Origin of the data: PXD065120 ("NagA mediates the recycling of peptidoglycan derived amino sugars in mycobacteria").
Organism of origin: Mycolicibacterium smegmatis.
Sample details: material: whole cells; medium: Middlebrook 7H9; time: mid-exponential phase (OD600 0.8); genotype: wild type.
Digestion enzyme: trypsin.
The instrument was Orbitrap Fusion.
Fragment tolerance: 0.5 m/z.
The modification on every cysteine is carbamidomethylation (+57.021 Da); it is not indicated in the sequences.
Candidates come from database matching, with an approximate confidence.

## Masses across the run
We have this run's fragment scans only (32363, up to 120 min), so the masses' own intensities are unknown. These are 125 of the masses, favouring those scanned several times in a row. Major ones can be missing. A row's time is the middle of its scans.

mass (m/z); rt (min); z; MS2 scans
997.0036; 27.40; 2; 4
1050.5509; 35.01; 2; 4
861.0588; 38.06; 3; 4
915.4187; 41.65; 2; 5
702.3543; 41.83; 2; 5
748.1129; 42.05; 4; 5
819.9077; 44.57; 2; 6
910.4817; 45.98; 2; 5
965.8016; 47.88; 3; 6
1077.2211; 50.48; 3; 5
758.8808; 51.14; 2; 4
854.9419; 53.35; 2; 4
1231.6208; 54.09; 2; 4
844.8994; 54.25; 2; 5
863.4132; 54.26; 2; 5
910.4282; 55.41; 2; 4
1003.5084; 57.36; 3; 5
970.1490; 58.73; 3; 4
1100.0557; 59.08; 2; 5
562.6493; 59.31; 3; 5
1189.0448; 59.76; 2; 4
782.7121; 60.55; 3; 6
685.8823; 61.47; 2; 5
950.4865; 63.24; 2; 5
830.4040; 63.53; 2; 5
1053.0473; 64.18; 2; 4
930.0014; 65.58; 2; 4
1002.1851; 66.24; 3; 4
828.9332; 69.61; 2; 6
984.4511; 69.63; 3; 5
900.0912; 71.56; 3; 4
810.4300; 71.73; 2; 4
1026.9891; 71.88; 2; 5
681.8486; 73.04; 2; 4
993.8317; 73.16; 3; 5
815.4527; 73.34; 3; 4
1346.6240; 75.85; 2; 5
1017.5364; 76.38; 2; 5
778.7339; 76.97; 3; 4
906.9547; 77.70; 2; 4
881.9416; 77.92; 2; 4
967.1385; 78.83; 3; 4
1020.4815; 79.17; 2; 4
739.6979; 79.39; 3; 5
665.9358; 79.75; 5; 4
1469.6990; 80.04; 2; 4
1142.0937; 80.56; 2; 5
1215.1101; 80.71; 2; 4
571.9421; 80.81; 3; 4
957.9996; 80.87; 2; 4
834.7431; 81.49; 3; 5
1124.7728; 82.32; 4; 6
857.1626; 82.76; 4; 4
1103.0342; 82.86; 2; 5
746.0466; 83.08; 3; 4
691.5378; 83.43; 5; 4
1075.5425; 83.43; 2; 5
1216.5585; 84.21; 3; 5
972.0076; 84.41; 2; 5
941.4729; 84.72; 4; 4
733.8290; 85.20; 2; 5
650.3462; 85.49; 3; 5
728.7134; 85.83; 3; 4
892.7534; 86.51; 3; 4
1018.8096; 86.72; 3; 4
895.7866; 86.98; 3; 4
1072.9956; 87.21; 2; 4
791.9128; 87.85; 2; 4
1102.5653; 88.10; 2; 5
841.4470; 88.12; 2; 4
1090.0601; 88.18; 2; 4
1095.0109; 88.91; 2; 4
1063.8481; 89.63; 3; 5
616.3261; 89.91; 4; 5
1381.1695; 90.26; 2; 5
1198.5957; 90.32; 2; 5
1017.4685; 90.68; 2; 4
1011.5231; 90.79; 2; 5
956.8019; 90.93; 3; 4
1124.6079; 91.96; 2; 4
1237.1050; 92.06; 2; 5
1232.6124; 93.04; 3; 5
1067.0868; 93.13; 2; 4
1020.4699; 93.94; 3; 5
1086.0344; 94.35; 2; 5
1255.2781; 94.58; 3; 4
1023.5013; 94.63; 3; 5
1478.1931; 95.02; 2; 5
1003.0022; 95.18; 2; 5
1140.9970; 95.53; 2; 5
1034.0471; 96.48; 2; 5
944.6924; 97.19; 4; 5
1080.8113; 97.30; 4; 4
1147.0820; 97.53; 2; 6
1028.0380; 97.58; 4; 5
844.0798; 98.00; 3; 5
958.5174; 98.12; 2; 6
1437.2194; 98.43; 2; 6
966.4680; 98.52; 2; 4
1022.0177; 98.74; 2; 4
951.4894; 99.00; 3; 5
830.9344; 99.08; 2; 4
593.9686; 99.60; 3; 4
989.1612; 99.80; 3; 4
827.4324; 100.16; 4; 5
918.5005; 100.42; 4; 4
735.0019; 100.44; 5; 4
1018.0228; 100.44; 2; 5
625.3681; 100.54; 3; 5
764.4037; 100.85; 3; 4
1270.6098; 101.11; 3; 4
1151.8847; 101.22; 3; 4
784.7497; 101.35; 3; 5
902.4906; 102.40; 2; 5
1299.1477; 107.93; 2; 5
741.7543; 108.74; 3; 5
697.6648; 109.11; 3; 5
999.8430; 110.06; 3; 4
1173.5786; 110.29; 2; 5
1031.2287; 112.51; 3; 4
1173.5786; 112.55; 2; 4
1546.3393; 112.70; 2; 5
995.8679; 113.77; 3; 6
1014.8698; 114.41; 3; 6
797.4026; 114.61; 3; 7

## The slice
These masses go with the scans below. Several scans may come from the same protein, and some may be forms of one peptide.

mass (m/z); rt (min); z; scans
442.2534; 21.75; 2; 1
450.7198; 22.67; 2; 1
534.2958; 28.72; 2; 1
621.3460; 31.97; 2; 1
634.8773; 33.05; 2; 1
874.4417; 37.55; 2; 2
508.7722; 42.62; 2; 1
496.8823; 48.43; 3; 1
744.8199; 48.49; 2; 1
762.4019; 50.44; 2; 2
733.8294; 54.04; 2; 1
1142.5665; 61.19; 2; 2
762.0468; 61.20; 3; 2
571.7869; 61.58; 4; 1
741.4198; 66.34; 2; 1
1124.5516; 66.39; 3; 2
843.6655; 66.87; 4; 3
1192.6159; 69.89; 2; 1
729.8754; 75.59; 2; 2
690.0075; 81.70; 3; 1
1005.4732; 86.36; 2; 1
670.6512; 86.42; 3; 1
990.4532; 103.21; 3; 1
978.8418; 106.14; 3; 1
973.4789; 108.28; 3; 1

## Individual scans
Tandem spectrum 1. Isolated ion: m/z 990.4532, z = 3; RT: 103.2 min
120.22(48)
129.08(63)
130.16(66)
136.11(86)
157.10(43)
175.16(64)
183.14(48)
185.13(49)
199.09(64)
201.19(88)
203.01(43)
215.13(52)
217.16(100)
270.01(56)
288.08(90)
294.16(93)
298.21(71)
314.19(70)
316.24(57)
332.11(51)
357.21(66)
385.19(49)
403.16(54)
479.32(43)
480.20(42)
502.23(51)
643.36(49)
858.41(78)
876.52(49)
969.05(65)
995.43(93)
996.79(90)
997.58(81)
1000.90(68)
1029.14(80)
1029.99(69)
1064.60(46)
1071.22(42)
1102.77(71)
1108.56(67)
Proposed peptide: LDSEASYFGPSFM(+15.99)INWLHNTYGEFK
ID confidence: 0.90
Source protein: 3-ketosteroid-9-alpha-monooxygenase, oxygenase component (kshA, A0R4R3)
Annotation: imm. F at 120.22; y1-H2O at 129.08; imm. Y at 136.11; a2 at 201.19; a3 at 288.08; y2 at 294.16; b3 at 316.24; y5 at 643.36; y7 at 858.41; y8 at 995.43; y16²⁺ at 1000.90; y17²⁺ at 1029.14; y18²⁺ at 1102.77; y9 at 1108.56

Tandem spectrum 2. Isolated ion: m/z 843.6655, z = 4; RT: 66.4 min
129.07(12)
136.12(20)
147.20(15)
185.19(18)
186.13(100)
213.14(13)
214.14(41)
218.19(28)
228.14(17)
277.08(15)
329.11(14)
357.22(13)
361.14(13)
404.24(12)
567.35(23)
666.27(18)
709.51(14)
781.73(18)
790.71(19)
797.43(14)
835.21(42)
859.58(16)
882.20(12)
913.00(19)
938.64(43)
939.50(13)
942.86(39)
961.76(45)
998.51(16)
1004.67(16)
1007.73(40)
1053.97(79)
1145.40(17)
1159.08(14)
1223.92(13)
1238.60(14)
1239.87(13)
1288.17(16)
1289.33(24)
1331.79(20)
Proposed peptide: NVFEGHIASQYLHNVGRPDVNDLGTAYGEAK
ID confidence: 0.90
Source protein: 3-ketosteroid-9-alpha-monooxygenase, oxygenase component (kshA, A0R4R3)
Annotation: y1-H2O at 129.07; imm. Y at 136.12; y1 at 147.20; a2 at 186.13; b2 at 214.14; y2 at 218.19; y3-H2O at 329.11; b3 at 361.14; y4 at 404.24; y5 at 567.35; y20³⁺ at 709.51; b7 at 797.43; b23³⁺ or y24³⁺ at 859.58; y18²⁺ at 938.64; y26³⁺ at 942.86; y27³⁺ or b17²⁺ at 961.76; y28³⁺ at 1004.67; y29³⁺ at 1053.97; y21²⁺ at 1145.40; y24²⁺ at 1288.17; a12 at 1331.79

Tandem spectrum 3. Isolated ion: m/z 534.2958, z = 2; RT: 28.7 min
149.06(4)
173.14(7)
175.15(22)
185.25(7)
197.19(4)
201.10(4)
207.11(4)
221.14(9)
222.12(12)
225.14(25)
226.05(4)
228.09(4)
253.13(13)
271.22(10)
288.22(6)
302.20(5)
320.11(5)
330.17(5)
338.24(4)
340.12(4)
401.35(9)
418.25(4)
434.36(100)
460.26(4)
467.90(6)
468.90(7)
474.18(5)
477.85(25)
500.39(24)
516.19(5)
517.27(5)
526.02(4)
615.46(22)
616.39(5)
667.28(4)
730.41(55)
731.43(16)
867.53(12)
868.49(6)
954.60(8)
Proposed peptide: LSHDDVIIR
ID confidence: 0.99
Source protein: Helix-turn-helix motif (MSMEG_5136, A0R2J4)
Annotation: a2 at 173.14; y1 at 175.15; b2 at 201.10; y2-NH3 at 271.22; y2 at 288.22; b3-H2O at 320.11; b3 at 338.24; y3 at 401.35; y7²⁺ at 434.36; y8²⁺ at 477.85; y4 at 500.39; y5 at 615.46; y5 iso1 at 616.39; b6 at 667.28; y6 at 730.41; y6 iso1 at 731.43; y7 at 867.53; y7 iso1 at 868.49; y8 at 954.60

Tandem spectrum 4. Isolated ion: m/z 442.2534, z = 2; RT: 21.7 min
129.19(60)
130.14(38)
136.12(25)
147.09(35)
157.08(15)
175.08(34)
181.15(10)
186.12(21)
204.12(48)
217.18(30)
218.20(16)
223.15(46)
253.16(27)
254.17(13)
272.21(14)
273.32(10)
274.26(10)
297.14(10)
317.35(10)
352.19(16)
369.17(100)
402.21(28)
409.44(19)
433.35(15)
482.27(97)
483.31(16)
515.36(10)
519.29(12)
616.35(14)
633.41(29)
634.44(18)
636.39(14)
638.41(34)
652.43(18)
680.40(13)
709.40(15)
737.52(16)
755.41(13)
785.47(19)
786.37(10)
Proposed peptide: RPDLPTGK
ID confidence: 0.99
Source protein: 23s ribosomal RNA methyltransferase (MSMEG_5687, A0R432)
Annotation: a1 at 129.19; y1 at 147.09; y2-H2O at 186.12; y2 at 204.12; b2 at 254.17; b3-NH3 at 352.19; b3 at 369.17; y4 at 402.21; prec-H2O²⁺ at 433.35; b4 at 482.27; b4 iso1 at 483.31; y5 at 515.36; b6 at 680.40; y7-H2O or a7 at 709.40; b7 at 737.52

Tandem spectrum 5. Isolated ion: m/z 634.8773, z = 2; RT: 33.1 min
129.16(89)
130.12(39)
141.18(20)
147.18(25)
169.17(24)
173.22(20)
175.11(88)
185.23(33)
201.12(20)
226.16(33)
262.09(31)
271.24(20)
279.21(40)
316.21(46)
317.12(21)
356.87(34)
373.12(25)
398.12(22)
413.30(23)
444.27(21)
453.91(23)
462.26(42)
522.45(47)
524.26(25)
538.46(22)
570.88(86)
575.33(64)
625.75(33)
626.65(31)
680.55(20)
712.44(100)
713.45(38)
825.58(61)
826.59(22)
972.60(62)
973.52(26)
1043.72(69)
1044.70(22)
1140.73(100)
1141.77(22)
Proposed peptide: KPAFLHLSTVR
ID confidence: 0.99
Source protein: Transketolase, central region (MSMEG_2467, A0QV69)
Annotation: y1 at 175.11; b2 at 226.16; b3-H2O or b5²⁺ at 279.21; y6²⁺ at 356.87; y7²⁺ at 413.30; b4 at 444.27; y4 at 462.26; y9²⁺ at 522.45; y10²⁺ at 570.88; y5 at 575.33; prec-H2O²⁺ at 625.75; y6 at 712.44; y6 iso1 at 713.45; y7 at 825.58; y7 iso1 at 826.59; y8 at 972.60; y8 iso1 at 973.52; y9 at 1043.72; y9 iso1 at 1044.70; y10 at 1140.73; y10 iso1 at 1141.77

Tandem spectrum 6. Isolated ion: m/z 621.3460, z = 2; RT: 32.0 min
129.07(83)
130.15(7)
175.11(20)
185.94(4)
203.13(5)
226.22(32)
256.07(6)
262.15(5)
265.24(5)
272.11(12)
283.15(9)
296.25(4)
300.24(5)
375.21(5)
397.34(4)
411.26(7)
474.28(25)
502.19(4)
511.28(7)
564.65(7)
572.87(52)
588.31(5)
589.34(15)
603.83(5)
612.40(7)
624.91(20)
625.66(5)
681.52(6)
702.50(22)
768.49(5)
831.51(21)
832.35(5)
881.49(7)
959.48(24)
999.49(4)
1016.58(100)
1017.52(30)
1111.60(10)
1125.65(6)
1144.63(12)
Proposed peptide: PKGQELDVLSR
ID confidence: 0.99
Source protein: Helix-turn-helix motif (MSMEG_5136, A0R2J4)
Annotation: y1 at 175.11; b2 at 226.22; y2 at 262.15; b3-H2O at 265.24; b3 at 283.15; y3 at 375.21; b4 at 411.26; y4 at 474.28; y10²⁺ at 572.87; y5 at 589.34; prec-H2O²⁺ at 612.40; y6 at 702.50; b7 at 768.49; y7 at 831.51; y7 iso1 at 832.35; y8 at 959.48; y9-NH3 at 999.49; y9 at 1016.58; y9 iso1 at 1017.52; y10 at 1144.63

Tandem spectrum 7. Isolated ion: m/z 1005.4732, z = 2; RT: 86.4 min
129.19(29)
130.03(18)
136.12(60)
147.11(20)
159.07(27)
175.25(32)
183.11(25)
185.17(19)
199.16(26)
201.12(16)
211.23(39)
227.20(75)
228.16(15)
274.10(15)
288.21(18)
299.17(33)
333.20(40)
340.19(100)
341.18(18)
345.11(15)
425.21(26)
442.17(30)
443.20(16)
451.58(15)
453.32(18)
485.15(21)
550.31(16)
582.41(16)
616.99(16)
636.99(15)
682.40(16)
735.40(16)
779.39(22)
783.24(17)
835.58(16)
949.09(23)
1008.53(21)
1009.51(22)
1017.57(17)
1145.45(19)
Proposed peptide: IPEIPEWHSGEWTDWK
ID confidence: 0.99
Source protein: 3-ketosteroid-9-alpha-monooxygenase, oxygenase component (kshA, A0R4R3)
Annotation: y1-H2O at 129.19; y1 at 147.11; imm. W at 159.07; a2 at 183.11; b2 at 211.23; y2 at 333.20; b3 at 340.19; a4 at 425.21; b4 at 453.32; b5 at 550.31; y5 at 735.40; y12²⁺ at 779.39; y15²⁺ at 949.09; y8 at 1008.53; y9 at 1145.45

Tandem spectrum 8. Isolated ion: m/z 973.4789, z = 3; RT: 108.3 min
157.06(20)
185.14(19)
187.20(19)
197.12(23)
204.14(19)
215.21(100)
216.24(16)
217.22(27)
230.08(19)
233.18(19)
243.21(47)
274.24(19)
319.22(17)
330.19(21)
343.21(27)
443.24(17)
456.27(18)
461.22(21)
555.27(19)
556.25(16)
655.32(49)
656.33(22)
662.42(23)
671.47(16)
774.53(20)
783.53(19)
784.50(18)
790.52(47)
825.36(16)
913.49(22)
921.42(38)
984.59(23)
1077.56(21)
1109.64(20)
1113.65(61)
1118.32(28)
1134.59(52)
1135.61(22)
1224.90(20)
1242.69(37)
Proposed peptide: EIIDNVTDMAHFFYIHFGLPTYFK
ID confidence: 0.90
Source protein: 3-ketosteroid-9-alpha-monooxygenase, oxygenase component (kshA, A0R4R3)
Annotation: a2 at 215.21; b2 at 243.21; a4 at 443.24; y5 at 655.32; y5 iso1 at 656.33; y7 at 825.36; y9 at 1109.64; y18²⁺ at 1118.32; y20²⁺ at 1224.90

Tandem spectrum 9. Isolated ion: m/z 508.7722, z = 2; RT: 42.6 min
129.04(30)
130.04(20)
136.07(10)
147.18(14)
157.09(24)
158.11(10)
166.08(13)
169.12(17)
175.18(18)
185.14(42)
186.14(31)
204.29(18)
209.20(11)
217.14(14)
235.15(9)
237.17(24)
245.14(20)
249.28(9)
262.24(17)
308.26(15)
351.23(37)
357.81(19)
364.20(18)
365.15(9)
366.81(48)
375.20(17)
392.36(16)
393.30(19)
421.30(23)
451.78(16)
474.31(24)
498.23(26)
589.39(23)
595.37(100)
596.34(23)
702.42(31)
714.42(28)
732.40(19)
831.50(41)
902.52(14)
Against scan 6, this peptide measures about 225.15 Da lighter. The peaks in common include scan 6's y1, y2, y3, y4, y5, y6 and y7.
Proposed peptide: GQELDVLSR
ID confidence: 0.99
Source protein: Helix-turn-helix motif (MSMEG_5136, A0R2J4)
Annotation: y1-H2O at 157.09; b2-NH3 at 169.12; y1 at 175.18; y2-NH3 at 245.14; y2 at 262.24; y3 at 375.20; y4 at 474.31; y5 at 589.39; y6 at 702.42; y7 at 831.50

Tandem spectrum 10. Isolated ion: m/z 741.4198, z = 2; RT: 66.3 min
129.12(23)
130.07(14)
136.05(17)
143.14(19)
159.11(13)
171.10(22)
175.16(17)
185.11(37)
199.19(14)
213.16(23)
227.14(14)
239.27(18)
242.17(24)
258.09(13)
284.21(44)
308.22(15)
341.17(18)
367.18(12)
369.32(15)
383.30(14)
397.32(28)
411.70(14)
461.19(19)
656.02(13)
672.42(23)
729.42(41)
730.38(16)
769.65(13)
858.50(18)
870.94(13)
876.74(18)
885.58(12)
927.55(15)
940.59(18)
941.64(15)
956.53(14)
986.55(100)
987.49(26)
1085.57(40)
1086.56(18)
Proposed peptide: VAILVGAEGPGLTER
ID confidence: 0.99
Source protein: 23s ribosomal RNA methyltransferase (MSMEG_5687, A0R432)
Annotation: a2 at 143.14; b2 at 171.10; y1 at 175.16; b3 at 284.21; a4 at 369.32; b4 at 397.32; y6 at 672.42; y7 at 729.42; y7 iso1 at 730.38; y8 at 858.50; y10 at 986.55; y10 iso1 at 987.49; y11 at 1085.57; y11 iso1 at 1086.56

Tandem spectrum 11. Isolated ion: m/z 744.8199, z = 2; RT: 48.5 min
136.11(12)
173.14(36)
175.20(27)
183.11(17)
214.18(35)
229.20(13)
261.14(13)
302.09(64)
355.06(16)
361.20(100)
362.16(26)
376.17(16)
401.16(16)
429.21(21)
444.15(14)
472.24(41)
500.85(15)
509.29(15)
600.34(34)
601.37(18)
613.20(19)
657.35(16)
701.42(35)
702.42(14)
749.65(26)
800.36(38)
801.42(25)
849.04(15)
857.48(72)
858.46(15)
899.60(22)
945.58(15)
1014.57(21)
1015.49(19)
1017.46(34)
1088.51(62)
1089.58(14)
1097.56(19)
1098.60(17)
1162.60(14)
Proposed peptide: GDEVACPFHDWR
ID confidence: 0.99
Source protein: 3-ketosteroid-9-alpha-monooxygenase, oxygenase component (kshA, A0R4R3)
Annotation: b2 at 173.14; y1 at 175.20; b3 at 302.09; y2 at 361.20; y2 iso1 at 362.16; b4 at 401.16; y6²⁺ at 429.21; a5 at 444.15; b5 at 472.24; y7²⁺ at 509.29; y4 at 613.20; y6 at 857.48; y6 iso1 at 858.46; y7 at 1017.46; y8 at 1088.51; y8 iso1 at 1089.58

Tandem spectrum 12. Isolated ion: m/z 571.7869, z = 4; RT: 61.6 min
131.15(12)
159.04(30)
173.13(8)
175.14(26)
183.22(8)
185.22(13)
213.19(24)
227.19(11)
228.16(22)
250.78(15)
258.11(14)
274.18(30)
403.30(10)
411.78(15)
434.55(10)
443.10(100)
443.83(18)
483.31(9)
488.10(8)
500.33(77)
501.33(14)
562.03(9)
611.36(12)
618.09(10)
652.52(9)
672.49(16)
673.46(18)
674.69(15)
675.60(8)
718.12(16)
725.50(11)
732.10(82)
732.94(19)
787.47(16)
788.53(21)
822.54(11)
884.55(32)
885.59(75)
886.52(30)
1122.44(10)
Proposed peptide: GGLLFVWHDHEGNPPQPEVR
ID confidence: 0.99
Source protein: 3-ketosteroid-9-alpha-monooxygenase, oxygenase component (kshA, A0R4R3)
Annotation: imm. W at 159.04; y1 at 175.14; b3 at 228.16; y4²⁺ at 250.78; y2 at 274.18; y3 at 403.30; y7²⁺ at 411.78; y4-NH3 at 483.31; b5 at 488.10; y4 at 500.33; y4 iso1 at 501.33; y10²⁺ at 562.03; y5-NH3 at 611.36; y6 at 725.50; b13²⁺ at 732.10; y7 at 822.54; y10 at 1122.44

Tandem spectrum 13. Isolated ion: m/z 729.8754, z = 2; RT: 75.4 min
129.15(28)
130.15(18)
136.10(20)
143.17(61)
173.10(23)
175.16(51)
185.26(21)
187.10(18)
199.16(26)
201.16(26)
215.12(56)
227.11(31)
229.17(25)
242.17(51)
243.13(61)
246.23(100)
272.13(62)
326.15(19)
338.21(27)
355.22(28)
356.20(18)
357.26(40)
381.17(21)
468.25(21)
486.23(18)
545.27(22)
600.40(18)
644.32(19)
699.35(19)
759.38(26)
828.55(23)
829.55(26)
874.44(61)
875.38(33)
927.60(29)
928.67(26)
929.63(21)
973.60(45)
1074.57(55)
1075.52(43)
Proposed peptide: AAELTVDDVIADAR
ID confidence: 0.99
Source protein: 23s ribosomal RNA methyltransferase (MSMEG_5687, A0R432)
Annotation: b2 at 143.17; y1 at 175.16; y2-NH3 at 229.17; y2 at 246.23; b3 at 272.13; a4 at 357.26; b5-H2O at 468.25; b5 at 486.23; y5 at 545.27; y6 at 644.32; y7 at 759.38; y8 at 874.44; y8 iso1 at 875.38; y9 at 973.60; y10 at 1074.57; y10 iso1 at 1075.52

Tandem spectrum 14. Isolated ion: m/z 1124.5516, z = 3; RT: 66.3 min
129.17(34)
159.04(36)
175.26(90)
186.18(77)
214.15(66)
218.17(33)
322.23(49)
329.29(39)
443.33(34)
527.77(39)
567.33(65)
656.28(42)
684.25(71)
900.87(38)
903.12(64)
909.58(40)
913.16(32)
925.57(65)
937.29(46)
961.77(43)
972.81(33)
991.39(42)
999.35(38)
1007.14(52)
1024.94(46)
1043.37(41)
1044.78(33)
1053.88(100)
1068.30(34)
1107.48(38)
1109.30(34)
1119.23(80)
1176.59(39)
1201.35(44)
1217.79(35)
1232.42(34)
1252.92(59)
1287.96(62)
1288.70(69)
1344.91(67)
Same neutral mass as scan 2, in a different charge state and at about the same time. Shared peaks include that scan's b2, y2, y5 and y29³⁺.
Proposed peptide: NVFEGHIASQYLHNVGRPDVNDLGTAYGEAK
ID confidence: 0.90
Source protein: 3-ketosteroid-9-alpha-monooxygenase, oxygenase component (kshA, A0R4R3)
Annotation: y1-H2O at 129.17; a2 at 186.18; b2 at 214.15; y2 at 218.17; y5 at 567.33; b6 at 684.25; y9 at 909.58; y27³⁺ or b17²⁺ at 961.77; y19²⁺ at 1007.14; y29³⁺ at 1053.88; b19²⁺ at 1068.30; b22²⁺ at 1232.42; y23²⁺ at 1252.92; y25²⁺ at 1344.91

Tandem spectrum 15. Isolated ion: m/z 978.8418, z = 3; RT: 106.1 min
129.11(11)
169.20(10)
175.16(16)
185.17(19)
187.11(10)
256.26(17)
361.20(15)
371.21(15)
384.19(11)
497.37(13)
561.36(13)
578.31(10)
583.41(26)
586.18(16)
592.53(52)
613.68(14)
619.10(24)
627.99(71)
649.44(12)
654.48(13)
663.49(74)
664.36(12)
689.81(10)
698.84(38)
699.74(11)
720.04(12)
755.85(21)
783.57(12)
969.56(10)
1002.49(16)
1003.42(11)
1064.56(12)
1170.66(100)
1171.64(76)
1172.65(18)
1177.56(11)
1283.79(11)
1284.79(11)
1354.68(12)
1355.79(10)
Proposed peptide: AATHPTGFVDEGAAALAALPASQLLAEWR
ID confidence: 0.99
Source protein: Wyosine base formation (MSMEI_6734, I7FPF0)
Annotation: y1 at 175.16; y2 at 361.20; y4 at 561.36; y10²⁺ at 586.18; b12²⁺ at 592.53; b13²⁺ at 627.99; b14-H2O²⁺ at 654.48; b14²⁺ at 663.49; b15-H2O²⁺ at 689.81; b15²⁺ at 698.84; b16²⁺ at 755.85; b8 at 783.57; y19²⁺ or a10 at 969.56; y8 at 1002.49; y8 iso1 at 1003.42; y10 at 1170.66; y10 iso1 at 1171.64; y11 at 1283.79; y12 at 1354.68; y12 iso1 at 1355.79

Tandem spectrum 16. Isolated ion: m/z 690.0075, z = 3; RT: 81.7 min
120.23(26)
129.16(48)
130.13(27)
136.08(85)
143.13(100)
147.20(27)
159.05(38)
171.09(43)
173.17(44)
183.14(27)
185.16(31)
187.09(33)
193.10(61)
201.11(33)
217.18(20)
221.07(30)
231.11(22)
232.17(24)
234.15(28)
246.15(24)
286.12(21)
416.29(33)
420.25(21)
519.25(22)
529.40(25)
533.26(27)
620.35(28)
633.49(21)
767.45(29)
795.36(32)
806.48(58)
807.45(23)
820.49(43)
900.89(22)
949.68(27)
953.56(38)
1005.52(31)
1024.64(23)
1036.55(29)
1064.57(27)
Proposed peptide: GLDDATTEKLADAFTEGVSK
ID confidence: 0.99
Source protein: 3-ketosteroid-9-alpha-monooxygenase, oxygenase component (kshA, A0R4R3)
Annotation: imm. F at 120.23; y1-H2O at 129.16; a2 at 143.13; y1 at 147.20; b2 at 171.09; y2-NH3 at 217.18; y2 at 234.15; b3 at 286.12; y5 at 519.25; y15³⁺ at 533.26; y6 at 620.35; y12²⁺ at 633.49; y7 at 767.45; y18²⁺ at 949.68; y9 at 953.56; y10 at 1024.64

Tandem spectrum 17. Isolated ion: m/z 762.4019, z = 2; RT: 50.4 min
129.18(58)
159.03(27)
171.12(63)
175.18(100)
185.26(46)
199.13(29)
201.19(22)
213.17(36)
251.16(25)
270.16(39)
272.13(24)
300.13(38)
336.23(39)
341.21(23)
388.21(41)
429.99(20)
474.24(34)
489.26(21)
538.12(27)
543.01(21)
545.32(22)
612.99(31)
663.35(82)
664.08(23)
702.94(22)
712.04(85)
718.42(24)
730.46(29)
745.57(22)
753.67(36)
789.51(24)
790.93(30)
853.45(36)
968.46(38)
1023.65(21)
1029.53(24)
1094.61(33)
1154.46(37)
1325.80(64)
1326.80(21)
Proposed peptide: TPPGAAHYLAAAIDR
ID confidence: 0.90
Source protein: Arginine repressor (argR, I7GAG3)
Annotation: a2 at 171.12; y1 at 175.18; b2 at 199.13; y2-H2O at 272.13; y4 at 474.24; y5 at 545.32; y13²⁺ at 663.35; y14-H2O²⁺ at 702.94; y14²⁺ at 712.04; prec-H2O²⁺ at 753.67; y9 at 1029.53; y13 at 1325.80; y13 iso1 at 1326.80

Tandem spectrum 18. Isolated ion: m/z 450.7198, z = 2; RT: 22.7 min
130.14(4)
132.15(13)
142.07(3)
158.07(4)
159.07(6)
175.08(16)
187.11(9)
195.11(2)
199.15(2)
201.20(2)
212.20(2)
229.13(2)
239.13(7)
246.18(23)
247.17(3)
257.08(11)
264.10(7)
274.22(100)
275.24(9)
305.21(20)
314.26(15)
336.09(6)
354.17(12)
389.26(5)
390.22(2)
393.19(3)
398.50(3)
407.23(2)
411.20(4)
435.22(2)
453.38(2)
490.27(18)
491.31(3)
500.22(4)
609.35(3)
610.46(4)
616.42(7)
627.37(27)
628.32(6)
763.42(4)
Proposed peptide: SWHTDVR
ID confidence: 0.99
Source protein: 3-ketosteroid-9-alpha-monooxygenase, oxygenase component (kshA, A0R4R3)
Annotation: y1-NH3 at 158.07; imm. W at 159.07; y1 at 175.08; a2 at 246.18; y2 at 274.22; y5-H2O²⁺ or b5-H2O²⁺ at 305.21; y5²⁺ or b5²⁺ at 314.26; y3 at 389.26; y3 iso1 at 390.22; b3-H2O at 393.19; y6²⁺ at 407.23; b3 at 411.20; y4 at 490.27; y4 iso1 at 491.31; y5 at 627.37; y5 iso1 at 628.32

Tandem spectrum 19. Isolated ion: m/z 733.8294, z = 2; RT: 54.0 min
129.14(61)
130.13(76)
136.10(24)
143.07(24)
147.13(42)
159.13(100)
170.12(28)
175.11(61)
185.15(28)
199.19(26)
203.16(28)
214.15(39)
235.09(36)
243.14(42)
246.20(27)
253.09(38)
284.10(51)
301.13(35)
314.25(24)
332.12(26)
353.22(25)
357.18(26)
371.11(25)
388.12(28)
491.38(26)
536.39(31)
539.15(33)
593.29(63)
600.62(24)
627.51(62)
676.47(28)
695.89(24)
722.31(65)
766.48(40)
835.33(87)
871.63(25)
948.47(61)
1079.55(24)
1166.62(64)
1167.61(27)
Proposed peptide: WNSMLIEGSNCR
ID confidence: 0.99
Source protein: 3-ketosteroid-9-alpha-monooxygenase, oxygenase component (kshA, A0R4R3)
Annotation: y1 at 175.11; b2-NH3 at 284.10; b2 at 301.13; b3-NH3 at 371.11; b3 at 388.12; y4 at 536.39; y5 at 593.29; y6 at 722.31; y7 at 835.33; y8 at 948.47; y9 at 1079.55; y10 at 1166.62; y10 iso1 at 1167.61

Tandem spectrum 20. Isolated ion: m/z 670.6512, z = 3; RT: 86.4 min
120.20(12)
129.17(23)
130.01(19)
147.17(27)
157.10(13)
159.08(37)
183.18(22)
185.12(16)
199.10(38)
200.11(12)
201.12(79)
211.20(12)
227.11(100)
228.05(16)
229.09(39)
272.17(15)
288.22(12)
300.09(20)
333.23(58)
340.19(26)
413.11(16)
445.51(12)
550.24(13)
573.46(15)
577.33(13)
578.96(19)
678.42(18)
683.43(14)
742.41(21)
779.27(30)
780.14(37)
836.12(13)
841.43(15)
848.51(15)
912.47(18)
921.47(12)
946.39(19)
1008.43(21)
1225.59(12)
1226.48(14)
The same neutral mass as scan 7, at another charge and at about the same time. The peaks in common include scan 7's b2, b3, b5, y1, y2, y8 and y12²⁺.
Proposed peptide: IPEIPEWHSGEWTDWK
ID confidence: 0.99
Source protein: 3-ketosteroid-9-alpha-monooxygenase, oxygenase component (kshA, A0R4R3)
Annotation: y1-H2O at 129.17; y1 at 147.17; imm. W at 159.08; a2 at 183.18; b2 at 211.20; b4²⁺ at 227.11; y2 at 333.23; b3 at 340.19; b5 at 550.24; y9²⁺ at 573.46; y12²⁺ at 779.27; y13²⁺ at 836.12; y7 at 921.47; y8 at 1008.43

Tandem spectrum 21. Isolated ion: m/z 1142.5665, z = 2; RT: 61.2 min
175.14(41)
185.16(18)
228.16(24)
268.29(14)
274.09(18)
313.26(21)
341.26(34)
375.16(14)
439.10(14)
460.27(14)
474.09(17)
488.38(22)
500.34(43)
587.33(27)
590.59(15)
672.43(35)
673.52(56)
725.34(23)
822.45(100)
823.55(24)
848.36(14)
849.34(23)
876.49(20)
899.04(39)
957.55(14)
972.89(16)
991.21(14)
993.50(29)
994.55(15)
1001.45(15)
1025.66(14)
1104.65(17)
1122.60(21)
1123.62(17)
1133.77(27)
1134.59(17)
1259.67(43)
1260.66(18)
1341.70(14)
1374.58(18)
Same neutral mass as scan 12, in a different charge state and at about the same time. The peaks in common include that scan's b3, b5, y1, y2, y4, y6, y7 and y10.
Proposed peptide: GGLLFVWHDHEGNPPQPEVR
ID confidence: 0.99
Source protein: 3-ketosteroid-9-alpha-monooxygenase, oxygenase component (kshA, A0R4R3)
Annotation: y1 at 175.14; b3 at 228.16; y2 at 274.09; a4 at 313.26; b4 at 341.26; a5 at 460.27; b5 at 488.38; y4 at 500.34; b6 at 587.33; y6 at 725.34; y7 at 822.45; y7 iso1 at 823.55; y14²⁺ at 849.34; y15²⁺ at 899.04; y9 at 993.50; y9 iso1 at 994.55; b9 at 1025.66; y10-H2O at 1104.65; y10 at 1122.60; y10 iso1 at 1123.62; prec-H2O²⁺ at 1133.77; y11 at 1259.67; y11 iso1 at 1260.66; y12 at 1374.58

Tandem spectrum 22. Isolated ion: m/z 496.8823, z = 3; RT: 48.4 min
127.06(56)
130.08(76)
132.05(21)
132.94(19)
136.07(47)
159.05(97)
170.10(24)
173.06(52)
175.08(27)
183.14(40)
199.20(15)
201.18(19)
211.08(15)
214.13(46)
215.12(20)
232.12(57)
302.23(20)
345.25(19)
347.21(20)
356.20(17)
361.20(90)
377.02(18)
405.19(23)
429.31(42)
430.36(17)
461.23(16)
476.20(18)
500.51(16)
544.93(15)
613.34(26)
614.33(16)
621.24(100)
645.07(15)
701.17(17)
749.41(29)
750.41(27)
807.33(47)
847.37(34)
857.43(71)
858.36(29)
Same neutral mass as scan 11, in a different charge state and at about the same time. The peaks in common include that scan's b2, b3, y1, y2, y4, y6 and y6²⁺.
Proposed peptide: GDEVACPFHDWR
ID confidence: 0.99
Source protein: 3-ketosteroid-9-alpha-monooxygenase, oxygenase component (kshA, A0R4R3)
Annotation: imm. W at 159.05; b2 at 173.06; y1 at 175.08; b3 at 302.23; b7-H2O²⁺ at 356.20; y2 at 361.20; y6²⁺ at 429.31; y3 at 476.20; y8²⁺ at 544.93; y4 at 613.34; y6 at 857.43; y6 iso1 at 858.36

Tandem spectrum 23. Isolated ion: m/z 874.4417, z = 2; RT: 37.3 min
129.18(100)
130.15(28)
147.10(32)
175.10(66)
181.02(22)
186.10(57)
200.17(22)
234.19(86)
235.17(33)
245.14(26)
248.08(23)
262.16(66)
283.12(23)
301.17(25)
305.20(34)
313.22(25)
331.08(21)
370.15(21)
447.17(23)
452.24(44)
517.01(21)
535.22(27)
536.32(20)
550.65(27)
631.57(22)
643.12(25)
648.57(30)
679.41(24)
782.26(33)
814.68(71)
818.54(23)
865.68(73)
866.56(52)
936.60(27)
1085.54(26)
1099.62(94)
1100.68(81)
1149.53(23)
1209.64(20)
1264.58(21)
Proposed peptide: NFSDGKPHSVNIFGTK
ID confidence: 0.99
Source protein: 3-ketosteroid-9-alpha-monooxygenase, oxygenase component (kshA, A0R4R3)
Annotation: y1-H2O at 129.18; y1 at 147.10; a2 at 234.19; b2-NH3 at 245.14; y2 at 248.08; b2 at 262.16; y3 at 305.20; b3-H2O at 331.08; b4-NH3 at 447.17; y4 at 452.24; b10²⁺ at 535.22; y10²⁺ at 550.65; y12²⁺ at 643.12; y6 at 679.41; prec-H2O²⁺ at 865.68; y10 at 1099.62; y10 iso1 at 1100.68; y11-H2O at 1209.64

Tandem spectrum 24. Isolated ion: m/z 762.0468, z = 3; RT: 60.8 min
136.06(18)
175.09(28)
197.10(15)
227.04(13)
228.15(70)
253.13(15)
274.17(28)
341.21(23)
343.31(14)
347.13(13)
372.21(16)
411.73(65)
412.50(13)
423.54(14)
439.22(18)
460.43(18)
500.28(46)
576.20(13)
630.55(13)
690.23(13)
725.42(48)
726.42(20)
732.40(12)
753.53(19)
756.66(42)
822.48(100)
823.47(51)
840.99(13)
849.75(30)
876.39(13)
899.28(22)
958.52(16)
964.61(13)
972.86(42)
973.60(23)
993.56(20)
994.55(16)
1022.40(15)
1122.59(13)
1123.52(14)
The same neutral mass as scan 12, in a different charge state. Shared peaks include that scan's b3, y1, y2, y4, y6, y7, y7²⁺ and y10.
Proposed peptide: GGLLFVWHDHEGNPPQPEVR
ID confidence: 0.99
Source protein: 3-ketosteroid-9-alpha-monooxygenase, oxygenase component (kshA, A0R4R3)
Annotation: y1 at 175.09; b3 at 228.15; y2 at 274.17; b4 at 341.21; y7²⁺ at 411.73; y4 at 500.28; y11²⁺ at 630.55; y6 at 725.42; y6 iso1 at 726.42; y7 at 822.48; y7 iso1 at 823.47; y14²⁺ at 849.75; y15²⁺ at 899.28; y16²⁺ at 972.86; y9 at 993.56; y9 iso1 at 994.55; y10 at 1122.59

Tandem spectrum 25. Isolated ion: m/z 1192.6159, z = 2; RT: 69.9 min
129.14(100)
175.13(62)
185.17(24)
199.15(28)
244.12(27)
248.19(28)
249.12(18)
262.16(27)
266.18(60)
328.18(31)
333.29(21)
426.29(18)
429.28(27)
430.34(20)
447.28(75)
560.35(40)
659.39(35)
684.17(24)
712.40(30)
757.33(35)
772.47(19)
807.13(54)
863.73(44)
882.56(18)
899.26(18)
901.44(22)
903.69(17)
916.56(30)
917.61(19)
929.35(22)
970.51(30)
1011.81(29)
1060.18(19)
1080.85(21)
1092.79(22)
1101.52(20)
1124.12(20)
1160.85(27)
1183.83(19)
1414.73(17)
Proposed peptide: HKPTFTPNVDGGDFVIVINADK
ID confidence: 0.99
Source protein: Large ribosomal subunit protein uL13 (rplM, A0QSP8)
Annotation: y1-H2O at 129.14; y2-H2O at 244.12; b2-H2O at 248.19; y2 at 262.16; b2 at 266.18; y3 at 333.29; y4-H2O at 429.28; y4 at 447.28; y5 at 560.35; y6 at 659.39; b6 at 712.40; b14²⁺ at 757.33; y7 at 772.47; b15²⁺ at 807.13; b16²⁺ at 863.73; y19²⁺ at 1011.81; y20²⁺ at 1060.18; y21²⁺ at 1124.12; prec-H2O²⁺ at 1183.83

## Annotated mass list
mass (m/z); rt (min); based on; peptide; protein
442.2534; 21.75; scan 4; RPDLPTGK; 23s ribosomal RNA methyltransferase (A0R432)
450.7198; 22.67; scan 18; SWHTDVR; kshA
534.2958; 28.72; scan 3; LSHDDVIIR; Helix-turn-helix motif (A0R2J4)
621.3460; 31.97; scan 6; PKGQELDVLSR; Helix-turn-helix motif (A0R2J4)
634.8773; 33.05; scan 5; KPAFLHLSTVR; Transketolase, central region (A0QV69)
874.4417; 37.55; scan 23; NFSDGKPHSVNIFGTK; kshA
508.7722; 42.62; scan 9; GQELDVLSR; Helix-turn-helix motif (A0R2J4)
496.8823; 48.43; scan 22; GDEVACPFHDWR; kshA
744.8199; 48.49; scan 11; GDEVACPFHDWR; kshA
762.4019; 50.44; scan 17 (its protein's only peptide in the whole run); TPPGAAHYLAAAIDR; argR (rests on one peptide)
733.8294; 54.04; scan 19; WNSMLIEGSNCR; kshA
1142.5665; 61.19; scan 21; GGLLFVWHDHEGNPPQPEVR; kshA
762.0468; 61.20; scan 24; GGLLFVWHDHEGNPPQPEVR; kshA
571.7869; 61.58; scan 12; GGLLFVWHDHEGNPPQPEVR; kshA
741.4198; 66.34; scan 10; VAILVGAEGPGLTER; 23s ribosomal RNA methyltransferase (A0R432)
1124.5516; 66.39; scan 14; NVFEGHIASQYLHNVGRPDVNDLGTAYGEAK; kshA
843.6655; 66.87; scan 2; NVFEGHIASQYLHNVGRPDVNDLGTAYGEAK; kshA
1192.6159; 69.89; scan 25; HKPTFTPNVDGGDFVIVINADK; rplM
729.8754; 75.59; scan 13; AAELTVDDVIADAR; 23s ribosomal RNA methyltransferase (A0R432)
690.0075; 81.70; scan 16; GLDDATTEKLADAFTEGVSK; kshA
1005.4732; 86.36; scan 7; IPEIPEWHSGEWTDWK; kshA
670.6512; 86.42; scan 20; IPEIPEWHSGEWTDWK; kshA
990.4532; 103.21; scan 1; LDSEASYFGPSFM(+15.99)INWLHNTYGEFK; kshA
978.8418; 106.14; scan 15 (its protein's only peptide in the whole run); AATHPTGFVDEGAAALAALPASQLLAEWR; Wyosine base formation (I7FPF0) (rests on one peptide)
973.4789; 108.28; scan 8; EIIDNVTDMAHFFYIHFGLPTYFK; kshA

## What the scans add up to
- Scans 1, 2, 7, 8, 11, 12, 14, 16, 18, 19, 20, 21, 22, 23 and 24: 10 peptides of 3-ketosteroid-9-alpha-monooxygenase, oxygenase component (kshA, A0R4R3). These scans cover residues 32-47, 79-90, 114-248 and 278-297 of its 383 residues.
- Scans 3, 6 and 9: 3 peptides of Helix-turn-helix motif (MSMEG_5136, A0R2J4). These scans cover residues 2-12 and 44-52 of its 150 residues.
- Scans 4, 10 and 13: 3 peptides of 23s ribosomal RNA methyltransferase (MSMEG_5687, A0R432). These scans cover residues 29-36, 112-125 and 225-239 of its 277 residues.